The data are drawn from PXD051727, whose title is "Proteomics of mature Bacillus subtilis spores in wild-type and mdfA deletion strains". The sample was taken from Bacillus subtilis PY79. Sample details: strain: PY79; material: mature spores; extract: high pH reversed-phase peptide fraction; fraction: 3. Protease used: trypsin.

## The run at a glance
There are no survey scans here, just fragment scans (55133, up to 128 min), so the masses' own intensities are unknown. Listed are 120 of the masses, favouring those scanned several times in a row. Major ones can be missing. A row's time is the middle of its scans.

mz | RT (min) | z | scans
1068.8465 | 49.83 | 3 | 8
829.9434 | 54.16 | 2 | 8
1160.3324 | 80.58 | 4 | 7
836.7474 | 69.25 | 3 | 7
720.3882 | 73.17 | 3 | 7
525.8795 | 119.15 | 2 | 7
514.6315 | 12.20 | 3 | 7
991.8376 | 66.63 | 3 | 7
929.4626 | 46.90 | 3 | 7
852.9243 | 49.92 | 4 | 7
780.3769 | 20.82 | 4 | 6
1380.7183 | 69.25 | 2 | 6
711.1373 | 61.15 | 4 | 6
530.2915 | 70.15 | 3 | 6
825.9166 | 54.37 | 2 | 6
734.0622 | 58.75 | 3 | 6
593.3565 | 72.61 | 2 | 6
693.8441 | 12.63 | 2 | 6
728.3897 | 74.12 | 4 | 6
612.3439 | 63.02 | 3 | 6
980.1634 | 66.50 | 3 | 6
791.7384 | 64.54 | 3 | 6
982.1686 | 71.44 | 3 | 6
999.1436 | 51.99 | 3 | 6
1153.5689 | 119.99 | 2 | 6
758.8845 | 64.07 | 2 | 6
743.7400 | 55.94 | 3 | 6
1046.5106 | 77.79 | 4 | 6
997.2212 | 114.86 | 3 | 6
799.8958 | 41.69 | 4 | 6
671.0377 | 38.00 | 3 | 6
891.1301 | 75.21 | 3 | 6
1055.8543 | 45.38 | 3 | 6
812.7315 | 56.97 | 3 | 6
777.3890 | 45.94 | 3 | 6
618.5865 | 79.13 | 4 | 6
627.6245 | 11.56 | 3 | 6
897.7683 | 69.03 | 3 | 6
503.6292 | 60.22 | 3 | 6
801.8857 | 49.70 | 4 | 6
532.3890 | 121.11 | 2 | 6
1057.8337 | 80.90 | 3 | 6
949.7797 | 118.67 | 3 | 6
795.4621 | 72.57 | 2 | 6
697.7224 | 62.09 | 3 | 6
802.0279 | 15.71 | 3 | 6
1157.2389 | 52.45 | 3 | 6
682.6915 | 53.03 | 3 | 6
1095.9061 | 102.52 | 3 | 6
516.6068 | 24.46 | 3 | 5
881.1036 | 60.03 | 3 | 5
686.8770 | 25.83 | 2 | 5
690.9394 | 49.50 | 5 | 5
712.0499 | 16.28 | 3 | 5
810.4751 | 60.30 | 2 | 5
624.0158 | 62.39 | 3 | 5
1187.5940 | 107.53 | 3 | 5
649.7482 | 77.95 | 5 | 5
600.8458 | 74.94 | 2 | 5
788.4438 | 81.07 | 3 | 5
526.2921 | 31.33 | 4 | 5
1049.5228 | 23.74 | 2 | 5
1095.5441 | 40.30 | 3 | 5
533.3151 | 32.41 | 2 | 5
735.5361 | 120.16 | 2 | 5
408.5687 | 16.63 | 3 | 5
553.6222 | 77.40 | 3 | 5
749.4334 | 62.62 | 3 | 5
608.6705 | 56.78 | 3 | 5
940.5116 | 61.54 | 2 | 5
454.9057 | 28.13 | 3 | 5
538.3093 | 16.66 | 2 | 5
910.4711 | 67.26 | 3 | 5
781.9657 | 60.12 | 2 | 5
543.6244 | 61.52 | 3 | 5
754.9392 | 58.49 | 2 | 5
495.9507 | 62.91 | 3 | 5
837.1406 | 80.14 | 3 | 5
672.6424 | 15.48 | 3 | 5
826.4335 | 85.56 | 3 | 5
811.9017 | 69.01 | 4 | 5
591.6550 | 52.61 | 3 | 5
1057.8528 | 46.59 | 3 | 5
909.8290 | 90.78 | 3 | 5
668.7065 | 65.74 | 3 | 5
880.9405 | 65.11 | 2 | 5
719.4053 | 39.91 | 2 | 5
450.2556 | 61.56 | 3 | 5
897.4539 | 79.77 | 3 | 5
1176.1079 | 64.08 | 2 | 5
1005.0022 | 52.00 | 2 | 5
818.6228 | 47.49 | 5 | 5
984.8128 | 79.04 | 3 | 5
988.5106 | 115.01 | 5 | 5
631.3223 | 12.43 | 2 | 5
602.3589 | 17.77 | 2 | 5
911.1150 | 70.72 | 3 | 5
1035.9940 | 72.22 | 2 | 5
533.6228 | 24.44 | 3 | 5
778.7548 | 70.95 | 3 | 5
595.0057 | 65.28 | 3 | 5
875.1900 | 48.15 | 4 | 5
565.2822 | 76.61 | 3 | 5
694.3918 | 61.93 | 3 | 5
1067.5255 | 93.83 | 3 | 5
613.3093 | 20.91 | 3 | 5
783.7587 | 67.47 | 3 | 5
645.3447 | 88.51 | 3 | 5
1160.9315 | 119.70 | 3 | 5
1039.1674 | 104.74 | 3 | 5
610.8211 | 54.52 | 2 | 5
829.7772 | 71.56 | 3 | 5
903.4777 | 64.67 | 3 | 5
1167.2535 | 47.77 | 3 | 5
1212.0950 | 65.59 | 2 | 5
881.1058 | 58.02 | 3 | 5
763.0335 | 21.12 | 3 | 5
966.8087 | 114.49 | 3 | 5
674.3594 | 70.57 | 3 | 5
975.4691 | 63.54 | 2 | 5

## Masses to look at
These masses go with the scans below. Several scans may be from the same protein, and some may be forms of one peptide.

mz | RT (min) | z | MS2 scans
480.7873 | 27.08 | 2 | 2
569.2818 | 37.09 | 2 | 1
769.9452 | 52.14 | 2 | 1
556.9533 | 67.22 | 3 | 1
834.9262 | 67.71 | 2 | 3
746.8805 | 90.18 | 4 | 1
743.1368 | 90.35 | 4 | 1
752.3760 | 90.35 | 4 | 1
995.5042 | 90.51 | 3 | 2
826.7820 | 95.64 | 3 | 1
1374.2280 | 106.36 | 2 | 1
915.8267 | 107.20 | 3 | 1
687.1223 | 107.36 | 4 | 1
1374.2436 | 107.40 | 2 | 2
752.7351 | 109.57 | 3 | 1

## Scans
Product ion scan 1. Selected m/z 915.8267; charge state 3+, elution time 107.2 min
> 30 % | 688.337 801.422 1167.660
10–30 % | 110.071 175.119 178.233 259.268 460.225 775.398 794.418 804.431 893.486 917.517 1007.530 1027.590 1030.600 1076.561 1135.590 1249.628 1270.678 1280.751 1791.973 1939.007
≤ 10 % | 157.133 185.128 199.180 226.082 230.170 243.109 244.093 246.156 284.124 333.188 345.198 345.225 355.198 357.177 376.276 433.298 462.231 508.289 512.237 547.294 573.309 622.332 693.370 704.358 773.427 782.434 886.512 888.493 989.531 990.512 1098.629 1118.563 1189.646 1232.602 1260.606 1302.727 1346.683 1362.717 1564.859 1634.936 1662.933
Assigned peaks:
801.422: b(5)
688.337: b(4)
794.418: y(7)
1270.678: b(10)
1027.590: b(7)
1249.628: y(11)
893.486: y(8)
1007.530: y(9)
460.225: b(2)
175.119: y(1)
1135.590: y(10)
693.370: y(6)
1098.629: b(8)
622.332: y(5)
1362.717: y(12)
1118.563: y(10)-NH3
357.177: internal LAGD
230.170: intact tag
244.093: internal AGD
1232.602: y(11)-NH3
243.109: internal NQ
773.427: a(5)
573.309: b(3)
246.156: y(2)
508.289: y(4)
345.225: y(3)
185.128: internal LA
345.198: b(1)
990.512: y(9)-NH3
157.133: internal LA-CO
Match: [TMT6plex]-DDIDLLLAGDLLNQNVTANYVAR
Est. probability: 99%
Looks chimeric with: [TMT6plex]-TTDVTGIIHLPEGVEM[Oxidation]VM[Oxidation]PGDNTEMNVELISTIAIEEGTR/5 at m/z 915.46, with y(3) 333.188, y(4) 462.231, b(3) 547.294, y(6) 704.358, y(7) 775.398, b(6) 804.431, b(7) 917.517, y(9) 989.531, b(8) 1030.600, y(10) 1076.561, b(9) 1167.660, y(11) 1189.646, b(10) 1280.751, y(12) 1302.727, b(14) 1662.933, b(15) 1791.973, b(16) 1939.007

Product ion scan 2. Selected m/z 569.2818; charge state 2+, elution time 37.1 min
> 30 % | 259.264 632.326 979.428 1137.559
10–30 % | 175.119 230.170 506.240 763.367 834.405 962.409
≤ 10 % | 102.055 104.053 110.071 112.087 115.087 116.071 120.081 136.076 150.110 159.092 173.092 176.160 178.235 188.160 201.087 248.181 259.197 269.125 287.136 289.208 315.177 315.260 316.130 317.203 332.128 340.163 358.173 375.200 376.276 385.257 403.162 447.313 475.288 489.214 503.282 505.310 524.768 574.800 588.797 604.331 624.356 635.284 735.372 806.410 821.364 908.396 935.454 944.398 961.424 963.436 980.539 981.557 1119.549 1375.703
Assigned peaks:
1137.559: prec
632.326: b(3)
175.119: y(1)
763.367: b(4)
230.170: intact tag
834.405: b(5)
506.240: y(4)
317.203: b(1)
821.364: y(6)
604.331: a(3)
503.282: b(2)
735.372: a(4)
287.136: y(2)-NH3
289.208: a(1)
635.284: y(5)
475.288: a(2)
806.410: a(5)
159.092: W immonium
358.173: y(3)-NH3
104.053: M immonium
102.055: E immonium
489.214: y(4)-NH3
375.200: y(3)
112.087: R-NH3 immonium
332.128: internal EMA
Match: [TMT6plex]-SWEMAER
Est. probability: 99%

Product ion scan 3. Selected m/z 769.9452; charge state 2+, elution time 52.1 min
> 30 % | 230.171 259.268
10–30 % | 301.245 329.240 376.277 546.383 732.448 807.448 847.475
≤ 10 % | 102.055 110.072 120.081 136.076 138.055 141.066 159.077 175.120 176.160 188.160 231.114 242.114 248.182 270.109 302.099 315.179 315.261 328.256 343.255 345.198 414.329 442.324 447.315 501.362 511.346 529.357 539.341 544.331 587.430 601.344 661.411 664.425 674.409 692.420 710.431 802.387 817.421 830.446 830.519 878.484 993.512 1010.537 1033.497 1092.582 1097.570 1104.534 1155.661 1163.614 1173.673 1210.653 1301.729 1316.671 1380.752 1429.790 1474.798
Assigned peaks:
230.171: intact tag
329.240: b(1)
732.448: y(5)
376.277: y(1)
301.245: a(1)
807.448: b(5)
546.383: y(3)
847.475: y(6)
442.324: b(2)
993.512: b(7)
529.357: b(3)
447.315: y(2)
1097.570: y(8)
661.411: y(4)
1210.653: y(9)
1010.537: y(7)
664.425: a(4)
414.329: a(2)
692.420: b(4)
1092.582: b(8)
136.076: Y immonium
511.346: b(3)-H2O
302.099: internal N[Deamidated]AD
674.409: b(4)-H2O
878.484: b(6)
830.446: y(6)-NH3
501.362: a(3)
1163.614: b(9)
Match: [TMT6plex]-VISYN[Deamidated]ADVAK[TMT6plex]
Est. probability: 99%

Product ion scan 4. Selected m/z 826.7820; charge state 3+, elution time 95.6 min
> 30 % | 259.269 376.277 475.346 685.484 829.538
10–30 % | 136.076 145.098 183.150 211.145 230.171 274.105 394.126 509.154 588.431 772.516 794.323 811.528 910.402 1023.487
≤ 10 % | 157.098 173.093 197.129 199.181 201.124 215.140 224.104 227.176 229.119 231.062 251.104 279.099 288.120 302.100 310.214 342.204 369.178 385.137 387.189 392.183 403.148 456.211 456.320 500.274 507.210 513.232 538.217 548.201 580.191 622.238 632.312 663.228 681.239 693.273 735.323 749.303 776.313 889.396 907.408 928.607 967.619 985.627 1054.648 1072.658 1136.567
Assigned peaks:
685.484: y(4)
475.346: y(2)
376.277: y(1)
829.538: y(6)
230.171: intact tag
183.150: internal PI-CO
588.431: y(3)
772.516: y(5)
274.105: internal TGD
394.126: internal DDY
211.145: internal PI
509.154: internal DDYD
811.528: y(6)-H2O
136.076: Y immonium
794.323: b(7)
145.098: a(2)
776.313: b(7)-H2O
663.228: b(6)-H2O
173.093: b(2)
681.239: b(6)
387.189: internal LTGD
279.099: internal DY
403.148: b(4)
1072.658: y(9)
201.124: internal LS
985.627: y(8)
288.120: b(3)
907.408: b(8)
215.140: internal LT
229.119: internal DL
302.100: internal ADD
392.183: internal YDL
507.210: internal DYDL
385.137: b(4)-H2O
889.396: b(8)-H2O
967.619: y(8)-H2O
1054.648: y(9)-H2O
251.104: internal DY-CO
548.201: b(5)-H2O
157.098: internal GV
342.204: internal DLI
199.181: internal LI-CO
227.176: internal LI
928.607: y(7)
310.214: internal PIV
197.129: internal LT-H2O
231.062: internal DD
Match: TADDYDLILTGDLSGVGSPIVK[TMT6plex]
Est. probability: 99%

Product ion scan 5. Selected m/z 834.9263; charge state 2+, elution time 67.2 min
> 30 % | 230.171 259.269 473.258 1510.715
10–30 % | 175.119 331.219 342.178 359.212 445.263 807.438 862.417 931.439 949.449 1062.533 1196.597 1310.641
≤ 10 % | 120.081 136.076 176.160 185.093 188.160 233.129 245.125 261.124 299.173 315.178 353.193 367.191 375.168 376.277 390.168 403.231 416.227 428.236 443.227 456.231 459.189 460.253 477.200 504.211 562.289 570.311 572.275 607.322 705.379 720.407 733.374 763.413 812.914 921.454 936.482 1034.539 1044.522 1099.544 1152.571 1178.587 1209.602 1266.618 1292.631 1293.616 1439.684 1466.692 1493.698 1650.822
Assigned peaks:
230.171: intact tag
473.258: b(2)
949.449: b(6)
1196.597: y(10)
359.212: b(1)
862.417: b(5)
331.219: a(1)
807.438: y(7)
1310.641: b(9)
342.178: y(3)-NH3
931.439: b(6)-H2O
175.119: y(1)
445.263: a(2)
1062.533: b(7)
733.374: b(4)
390.168: internal PYE
936.482: y(8)
120.081: F immonium
1044.522: b(7)-H2O
1099.544: y(9)
607.322: y(5)
1209.602: b(8)
705.379: a(4)
477.200: internal PYES
1034.539: a(7)
570.311: b(3)
1293.616: b(9)-NH3
233.129: internal PY-CO
245.125: y(2)-NH3
460.253: y(4)
921.454: a(6)
720.407: y(6)
261.124: internal PY
443.227: y(4)-NH3
185.093: internal PS
1292.631: b(9)-H2O
136.076: Y immonium
504.211: internal NPYE
456.231: b(2)-NH3
1178.587: y(10)-H2O
375.168: internal NPY
Match: [TMT6plex]-ENPYESIFTPSR
Est. probability: 99%

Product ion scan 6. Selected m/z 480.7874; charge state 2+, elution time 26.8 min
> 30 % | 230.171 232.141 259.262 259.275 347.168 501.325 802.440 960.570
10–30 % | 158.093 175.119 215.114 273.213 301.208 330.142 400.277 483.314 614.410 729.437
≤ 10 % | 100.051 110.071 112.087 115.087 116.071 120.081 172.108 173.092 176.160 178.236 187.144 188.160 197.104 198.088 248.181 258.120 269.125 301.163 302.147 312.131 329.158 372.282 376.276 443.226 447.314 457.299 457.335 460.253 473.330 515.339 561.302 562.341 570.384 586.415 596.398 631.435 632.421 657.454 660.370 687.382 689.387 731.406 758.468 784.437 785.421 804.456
Assigned peaks:
232.141: y(2)
960.570: prec
501.325: b(3)
347.168: y(3)
230.171: intact tag
400.277: b(2)
301.208: b(1)
729.437: b(5)
330.142: y(3)-NH3
175.119: y(1)
158.093: y(1)-NH3
273.213: a(1)
614.410: b(4)
483.314: b(3)-H2O
215.114: y(2)-NH3
372.282: a(2)
660.370: y(6)
586.415: a(4)
473.330: a(3)
329.158: y(3)-H2O
596.398: b(4)-H2O
561.302: y(5)
112.087: R-NH3 immonium
460.253: y(4)
443.226: y(4)-NH3
Match: [TMT6plex]-AVTIN[Deamidated]GR
Est. probability: 99%

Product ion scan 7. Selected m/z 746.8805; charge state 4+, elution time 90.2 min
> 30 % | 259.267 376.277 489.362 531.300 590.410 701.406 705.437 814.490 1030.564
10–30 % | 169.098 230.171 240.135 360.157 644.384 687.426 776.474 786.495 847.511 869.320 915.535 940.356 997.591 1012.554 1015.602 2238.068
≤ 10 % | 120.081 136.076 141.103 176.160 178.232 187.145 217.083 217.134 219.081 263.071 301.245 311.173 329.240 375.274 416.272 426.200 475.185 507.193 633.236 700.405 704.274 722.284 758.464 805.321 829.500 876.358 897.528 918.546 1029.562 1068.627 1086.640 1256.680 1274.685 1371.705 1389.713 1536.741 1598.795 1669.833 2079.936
Assigned peaks:
701.406: b(5)
1030.564: b(8)
376.277: y(1)
531.300: b(3)
814.490: b(6)
590.410: y(3)
489.362: y(2)
705.437: y(4)
1015.602: y(8)
776.474: y(5)
644.384: b(4)
915.535: b(7)
230.171: intact tag
847.511: y(6)
360.157: internal DPF
786.495: a(6)
240.135: internal APA
997.591: y(8)-H2O
1012.554: b(8)-H2O
169.098: internal AP
687.426: y(4)-H2O
897.528: b(7)-H2O
329.240: b(1)
918.546: y(7)
758.464: y(5)-H2O
141.103: internal AP-CO
1274.685: b(10)
426.200: internal PAAAD
1086.640: y(9)
829.500: y(6)-H2O
1389.713: b(11)
507.193: internal PFDM[Oxidation]
311.173: internal APAA
120.081: F immonium
416.272: b(2)
217.083: internal TD
301.245: a(1)
219.081: internal AM[Oxidation]
1256.680: b(10)-H2O
1371.705: b(11)-H2O
263.071: internal DM[Oxidation]
1536.741: b(12)
475.185: internal DPFD
1068.627: y(9)-H2O
Match: [TMT6plex]-VSDLGITDPFDM[Oxidation]GSAM[Oxidation]APAAADTIK[TMT6plex]
Est. probability: 99%

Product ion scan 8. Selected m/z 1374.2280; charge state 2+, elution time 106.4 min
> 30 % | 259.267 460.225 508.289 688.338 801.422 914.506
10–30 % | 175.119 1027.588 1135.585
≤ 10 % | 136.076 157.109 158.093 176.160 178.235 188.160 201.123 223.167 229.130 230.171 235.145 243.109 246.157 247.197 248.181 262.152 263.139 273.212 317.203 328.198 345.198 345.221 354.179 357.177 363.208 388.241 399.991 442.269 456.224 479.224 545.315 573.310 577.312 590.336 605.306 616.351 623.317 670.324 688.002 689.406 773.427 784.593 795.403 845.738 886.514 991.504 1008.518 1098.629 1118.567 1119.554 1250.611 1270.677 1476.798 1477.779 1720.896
Assigned peaks:
688.338: b(4)
508.289: y(4)
801.422: b(5)
460.225: b(2)
914.506: b(6)
1027.588: b(7)
175.119: y(1)
345.198: b(1)
230.171: intact tag
623.317: y(5)
573.310: b(3)
886.514: a(6)
1250.611: y(11)
1098.629: b(8)
1270.677: b(10)
773.427: a(5)
229.130: y(2)-NH3
1476.798: y(13)
328.198: y(3)-NH3
158.093: y(1)-NH3
1119.554: y(10)-NH3
136.076: Y immonium
1118.567: y(10)-H2O
670.324: b(4)-H2O
795.403: y(7)
201.123: internal VT
243.109: internal NQ
235.145: internal YV-CO
1008.518: y(9)
545.315: a(3)
246.157: y(2)
357.177: internal LAGD
263.139: internal YV
456.224: internal NQNV
317.203: a(1)
157.109: y(1)-H2O
Match: [TMT6plex]-DDIDLLLAGDLLNQNVTAN[Deamidated]YVAR with an M+1 precursor
Est. probability: 90%

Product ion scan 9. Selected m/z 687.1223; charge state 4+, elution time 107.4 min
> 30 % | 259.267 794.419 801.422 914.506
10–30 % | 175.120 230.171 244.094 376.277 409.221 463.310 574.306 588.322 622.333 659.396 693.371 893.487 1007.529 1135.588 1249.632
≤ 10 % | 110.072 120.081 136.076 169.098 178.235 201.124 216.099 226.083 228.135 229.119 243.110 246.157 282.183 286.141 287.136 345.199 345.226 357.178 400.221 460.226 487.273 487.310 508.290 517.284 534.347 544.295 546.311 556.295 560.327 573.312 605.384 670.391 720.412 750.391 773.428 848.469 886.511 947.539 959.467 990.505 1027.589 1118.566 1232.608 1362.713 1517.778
The same neutral mass as scan 1, in a different charge state and at about the same time. Shared peaks include scan 1's y(5), y(6), y(7), y(8), y(9), y(10), y(11) and y(12).
Assigned peaks:
801.422: b(5)
914.506: b(6)
794.419: y(7)
1007.529: y(9)
230.171: intact tag
893.487: y(8)
1249.632: y(11)
693.371: y(6)
175.120: y(1)
1135.588: y(10)
244.094: internal AGD
622.333: y(5)
460.226: b(2)
357.178: internal LAGD
286.141: internal GDL
1232.608: y(11)-NH3
136.076: Y immonium
1118.566: y(10)-NH3
773.428: a(5)
886.511: a(6)
1027.589: b(7)
573.312: b(3)
1362.713: y(12)
345.226: y(3)
508.290: y(4)
345.199: b(1)
243.110: internal NQ
228.135: internal LN
246.157: y(2)
287.136: internal TAN
990.505: y(9)-NH3
201.124: internal VT
229.119: internal DI
Match: [TMT6plex]-DDIDLLLAGDLLNQNVTANYVAR
Est. probability: 99%

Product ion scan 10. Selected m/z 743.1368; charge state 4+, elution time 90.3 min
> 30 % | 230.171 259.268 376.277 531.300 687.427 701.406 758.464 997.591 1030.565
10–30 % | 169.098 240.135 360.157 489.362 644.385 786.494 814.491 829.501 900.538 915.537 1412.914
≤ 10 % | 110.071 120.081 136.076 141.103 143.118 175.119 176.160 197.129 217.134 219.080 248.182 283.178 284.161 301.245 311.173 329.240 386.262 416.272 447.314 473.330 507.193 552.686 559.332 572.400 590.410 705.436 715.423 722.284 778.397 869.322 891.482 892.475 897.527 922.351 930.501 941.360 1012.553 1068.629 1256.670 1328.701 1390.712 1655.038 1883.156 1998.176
Assigned peaks:
701.406: b(5)
1030.565: b(8)
376.277: y(1)
997.591: y(8)-H2O
531.300: b(3)
687.427: y(4)-H2O
230.171: intact tag
758.464: y(5)-H2O
829.501: y(6)-H2O
814.491: b(6)
644.385: b(4)
915.537: b(7)
360.157: internal DPF
900.538: y(7)-H2O
240.135: internal APA
489.362: y(2)
786.494: a(6)
169.098: internal AP
329.240: b(1)
120.081: F immonium
1068.629: y(9)-H2O
1012.553: b(8)-H2O
141.103: internal AP-CO
705.436: y(4)
301.245: a(1)
897.527: b(7)-H2O
311.173: internal APAA
1256.670: b(10)-H2O
416.272: b(2)
590.410: y(3)
572.400: y(3)-H2O
219.080: internal AM[Oxidation]
Match: [TMT6plex]-VSDLGITDPFDMGSAM[Oxidation]APAAADTIK[TMT6plex] with an M+1 precursor
Est. probability: 55%
Not ruled out: [TMT6plex]-VSDLGITDPFDM[Oxidation]GSAMAPAAADTIK[TMT6plex] with an M+1 precursor (prob. 45%)
Too few site-determining ions to place the modification firmly.

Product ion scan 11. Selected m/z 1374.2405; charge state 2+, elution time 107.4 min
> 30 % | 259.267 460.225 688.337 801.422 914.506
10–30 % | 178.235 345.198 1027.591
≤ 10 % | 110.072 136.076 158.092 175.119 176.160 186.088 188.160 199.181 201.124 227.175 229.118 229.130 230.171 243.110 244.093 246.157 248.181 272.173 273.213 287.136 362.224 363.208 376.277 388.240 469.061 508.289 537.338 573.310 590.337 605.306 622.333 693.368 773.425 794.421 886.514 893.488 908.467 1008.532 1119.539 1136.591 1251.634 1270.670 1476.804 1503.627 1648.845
Assigned peaks:
688.337: b(4)
460.225: b(2)
801.422: b(5)
914.506: b(6)
1027.591: b(7)
345.198: b(1)
886.514: a(6)
230.171: intact tag
175.119: y(1)
573.310: b(3)
773.425: a(5)
605.306: y(5)-NH3
794.421: y(7)
1270.670: b(10)
693.368: y(6)
1648.845: y(15)
243.110: internal NQ
622.333: y(5)
893.488: y(8)
908.467: y(17)-NH3++
508.289: y(4)
1119.539: y(10)-NH3
229.130: y(2)-NH3
246.157: y(2)
229.118: internal DI
136.076: Y immonium
201.124: internal VT
158.092: y(1)-NH3
287.136: internal TAN
227.175: internal LL
244.093: internal QN[Deamidated]
199.181: internal LL-CO
186.088: internal AN
Match: [TMT6plex]-DDIDLLLAGDLLNQN[Deamidated]VTANYVAR with an M+1 precursor
Est. probability: 70%
Not ruled out: [TMT6plex]-DDIDLLLAGDLLNQ[Deamidated]NVTANYVAR with an M+1 precursor (prob. 15%); none of these (prob. 15%)

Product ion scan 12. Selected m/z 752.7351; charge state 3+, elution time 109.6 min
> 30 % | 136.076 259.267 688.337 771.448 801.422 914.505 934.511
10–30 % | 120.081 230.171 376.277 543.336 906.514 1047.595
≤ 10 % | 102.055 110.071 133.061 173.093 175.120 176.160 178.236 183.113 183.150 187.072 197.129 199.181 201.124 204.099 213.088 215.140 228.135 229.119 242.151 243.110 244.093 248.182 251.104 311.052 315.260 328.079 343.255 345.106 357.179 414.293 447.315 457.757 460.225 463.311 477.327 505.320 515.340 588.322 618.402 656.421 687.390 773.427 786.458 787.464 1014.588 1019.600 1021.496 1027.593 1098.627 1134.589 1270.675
Against scan 1, this peptide measures about 489.27 Da lighter. Shared peaks include scan 1's b(2), b(4), b(5), b(7), b(8) and b(10). Moved by the same mass: that scan's y(5) to 133.061 (y(1) here), y(6) to 204.099 (y(2) here).
Assigned peaks:
801.422: b(5)
688.337: b(4)
914.505: b(6)
230.171: intact tag
133.061: y(1)
1270.675: b(10)
1027.593: b(7)
244.093: internal AGD
357.179: internal LAGD
460.225: b(2)
242.151: internal LAG
187.072: y(2)-NH3
204.099: y(2)
1098.627: b(8)
773.427: a(5)
Match: [TMT6plex]-DDIDLLLAGDLLNQNVTAN
Est. probability: 99%

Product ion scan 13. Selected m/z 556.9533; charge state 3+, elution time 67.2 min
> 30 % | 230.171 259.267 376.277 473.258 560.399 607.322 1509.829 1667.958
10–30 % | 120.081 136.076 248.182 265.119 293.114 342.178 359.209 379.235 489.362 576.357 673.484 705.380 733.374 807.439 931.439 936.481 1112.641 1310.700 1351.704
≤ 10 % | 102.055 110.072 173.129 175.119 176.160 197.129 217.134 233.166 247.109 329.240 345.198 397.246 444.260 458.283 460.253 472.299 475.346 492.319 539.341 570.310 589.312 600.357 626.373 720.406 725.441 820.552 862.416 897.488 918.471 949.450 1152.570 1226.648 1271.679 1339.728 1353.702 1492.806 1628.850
The same neutral mass as scan 5, at another charge and at about the same time. The peaks in common include that scan's b(5), b(6), y(1), y(4), y(5), y(6), y(7) and y(8).
Assigned peaks:
473.258: b(2)
230.171: intact tag
607.322: y(5)
120.081: F immonium
936.481: y(8)
807.439: y(7)
931.439: b(6)-H2O
705.380: a(4)
733.374: b(4)
136.076: Y immonium
342.178: y(3)-NH3
862.416: b(5)
949.450: b(6)
460.253: y(4)
720.406: y(6)
175.119: y(1)
589.312: y(5)-H2O
918.471: y(8)-H2O
570.310: b(3)
102.055: E immonium
Match: [TMT6plex]-ENPYESIFTPSR
Est. probability: 99%

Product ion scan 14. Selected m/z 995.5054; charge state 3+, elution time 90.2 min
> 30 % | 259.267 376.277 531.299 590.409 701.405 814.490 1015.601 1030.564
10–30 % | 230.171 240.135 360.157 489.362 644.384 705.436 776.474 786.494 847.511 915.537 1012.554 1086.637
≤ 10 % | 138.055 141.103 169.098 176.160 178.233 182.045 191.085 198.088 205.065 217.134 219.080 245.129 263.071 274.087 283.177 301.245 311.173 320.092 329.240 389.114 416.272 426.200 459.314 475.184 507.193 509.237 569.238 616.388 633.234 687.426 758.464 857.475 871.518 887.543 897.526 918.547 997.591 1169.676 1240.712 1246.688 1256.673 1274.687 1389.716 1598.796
The same neutral mass as scan 7, at another charge and at about the same time. Shared peaks include that scan's y(2), y(3), y(4), y(5), y(6), y(7), y(8) and y(9).
Assigned peaks:
1030.564: b(8)
1015.601: y(8)
701.405: b(5)
531.299: b(3)
376.277: y(1)
590.409: y(3)
814.490: b(6)
915.537: b(7)
705.436: y(4)
230.171: intact tag
847.511: y(6)
360.157: internal DPF
1012.554: b(8)-H2O
644.384: b(4)
776.474: y(5)
489.362: y(2)
1086.637: y(9)
786.494: a(6)
240.135: internal APA
329.240: b(1)
918.547: y(7)
169.098: internal AP
1274.687: b(10)
1389.716: b(11)
897.526: b(7)-H2O
1169.676: y(10)-CH4SO
217.134: internal PF-CO
301.245: a(1)
507.193: internal PFDM[Oxidation]
141.103: internal AP-CO
311.173: internal APAA
416.272: b(2)
997.591: y(8)-H2O
263.071: internal DM[Oxidation]
426.200: internal PAAAD
1240.712: y(11)-CH4SO
1256.673: b(10)-H2O
475.184: internal DPFD
205.065: internal M[Oxidation]G
219.080: internal AM[Oxidation]
245.129: internal PF
191.085: internal AM[Oxidation]-CO
1246.688: a(10)
320.092: internal DM[Oxidation]G
616.388: a(4)
758.464: y(5)-H2O
687.426: y(4)-H2O
887.543: a(7)
Match: [TMT6plex]-VSDLGITDPFDM[Oxidation]GSAM[Oxidation]APAAADTIK[TMT6plex]
Est. probability: 99%

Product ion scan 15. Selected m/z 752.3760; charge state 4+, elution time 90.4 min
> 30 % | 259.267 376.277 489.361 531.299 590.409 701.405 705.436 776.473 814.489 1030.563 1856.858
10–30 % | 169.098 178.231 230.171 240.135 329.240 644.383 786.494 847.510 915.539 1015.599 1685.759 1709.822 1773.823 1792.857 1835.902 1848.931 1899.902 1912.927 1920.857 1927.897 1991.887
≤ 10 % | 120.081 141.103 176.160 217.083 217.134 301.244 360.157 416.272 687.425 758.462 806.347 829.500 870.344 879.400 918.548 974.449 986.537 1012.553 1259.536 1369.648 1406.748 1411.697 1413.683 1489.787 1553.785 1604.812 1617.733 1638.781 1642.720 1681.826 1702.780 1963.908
Compared with scan 14, the neutral mass is about 21.98 Da heavier. Recurring here: that scan's y(1), y(2), y(3), y(4), y(5), y(6), y(7) and y(8).
Assigned peaks:
701.405: b(5)
376.277: y(1)
1030.563: b(8)
531.299: b(3)
705.436: y(4)
590.409: y(3)
489.361: y(2)
814.489: b(6)
776.473: y(5)
230.171: intact tag
644.383: b(4)
847.510: y(6)
1991.887: b(17)
169.098: internal AP
1015.599: y(8)
240.135: internal APA
915.539: b(7)
329.240: b(1)
786.494: a(6)
141.103: internal AP-CO
687.425: y(4)-H2O
758.462: y(5)-H2O
918.548: y(7)
360.157: internal DPF
301.244: a(1)
829.500: y(6)-H2O
1012.553: b(8)-H2O
217.083: internal TD
120.081: F immonium
416.272: b(2)
Match: [TMT6plex]-VSDLGITDPFDMGSAM[Oxidation]APAAADTIK[TMT6plex] plus a potassium ion in place of a proton (+37.956 Da), site not determined
Est. probability: 55%
Not ruled out: [TMT6plex]-VSDLGITDPFDM[Oxidation]GSAMAPAAADTIK[TMT6plex], carrying a potassium ion in place of a proton (+37.956 Da) at an undetermined site (prob. 35%)
Too few site-determining ions to place the modification firmly.

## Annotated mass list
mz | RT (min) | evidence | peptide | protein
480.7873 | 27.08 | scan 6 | [TMT6plex]-AVTIN[Deamidated]GR | yhfW
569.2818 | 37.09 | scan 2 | [TMT6plex]-SWEMAER | spoVAD
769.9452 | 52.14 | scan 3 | [TMT6plex]-VISYN[Deamidated]ADVAK[TMT6plex] | yhfW
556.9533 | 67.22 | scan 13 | [TMT6plex]-ENPYESIFTPSR | yhfW
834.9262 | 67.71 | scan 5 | [TMT6plex]-ENPYESIFTPSR | yhfW
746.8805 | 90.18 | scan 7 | [TMT6plex]-VSDLGITDPFDM[Oxidation]GSAM[Oxidation]APAAADTIK[TMT6plex] | spoVAD
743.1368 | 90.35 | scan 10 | [TMT6plex]-VSDLGITDPFDMGSAM[Oxidation]APAAADTIK[TMT6plex] with an M+1 precursor (site uncertain) | spoVAD
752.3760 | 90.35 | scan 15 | [TMT6plex]-VSDLGITDPFDMGSAM[Oxidation]APAAADTIK[TMT6plex] with a potassium ion in place of a proton (+37.956 Da); the site is not settled (site uncertain) | spoVAD
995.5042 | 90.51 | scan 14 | [TMT6plex]-VSDLGITDPFDM[Oxidation]GSAM[Oxidation]APAAADTIK[TMT6plex] | spoVAD
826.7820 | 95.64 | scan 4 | TADDYDLILTGDLSGVGSPIVK[TMT6plex] | spoVAD
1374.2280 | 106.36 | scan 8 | [TMT6plex]-DDIDLLLAGDLLNQNVTAN[Deamidated]YVAR with an M+1 precursor | spoVAD
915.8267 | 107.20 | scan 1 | [TMT6plex]-DDIDLLLAGDLLNQNVTANYVAR | spoVAD
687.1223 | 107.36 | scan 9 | [TMT6plex]-DDIDLLLAGDLLNQNVTANYVAR | spoVAD
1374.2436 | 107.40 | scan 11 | [TMT6plex]-DDIDLLLAGDLLNQN[Deamidated]VTANYVAR with an M+1 precursor (uncertain) | spoVAD
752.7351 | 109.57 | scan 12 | [TMT6plex]-DDIDLLLAGDLLNQNVTAN | spoVAD

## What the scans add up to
- Scans 1, 2, 4, 7, 8, 9, 10, 11, 12, 14 and 15: 5 peptides of Stage V sporulation protein AD (spoVAD, P40869). These scans cover residues 50-56, 75-97, 190-214 and 223-244 of its 338 residues.
- Scans 3, 5, 6 and 13: 3 peptides of Putative Rieske 2Fe-2S iron-sulfur protein YhfW (yhfW, O07622). These scans cover residues 384-395, 405-414 and 438-444 of its 509 residues.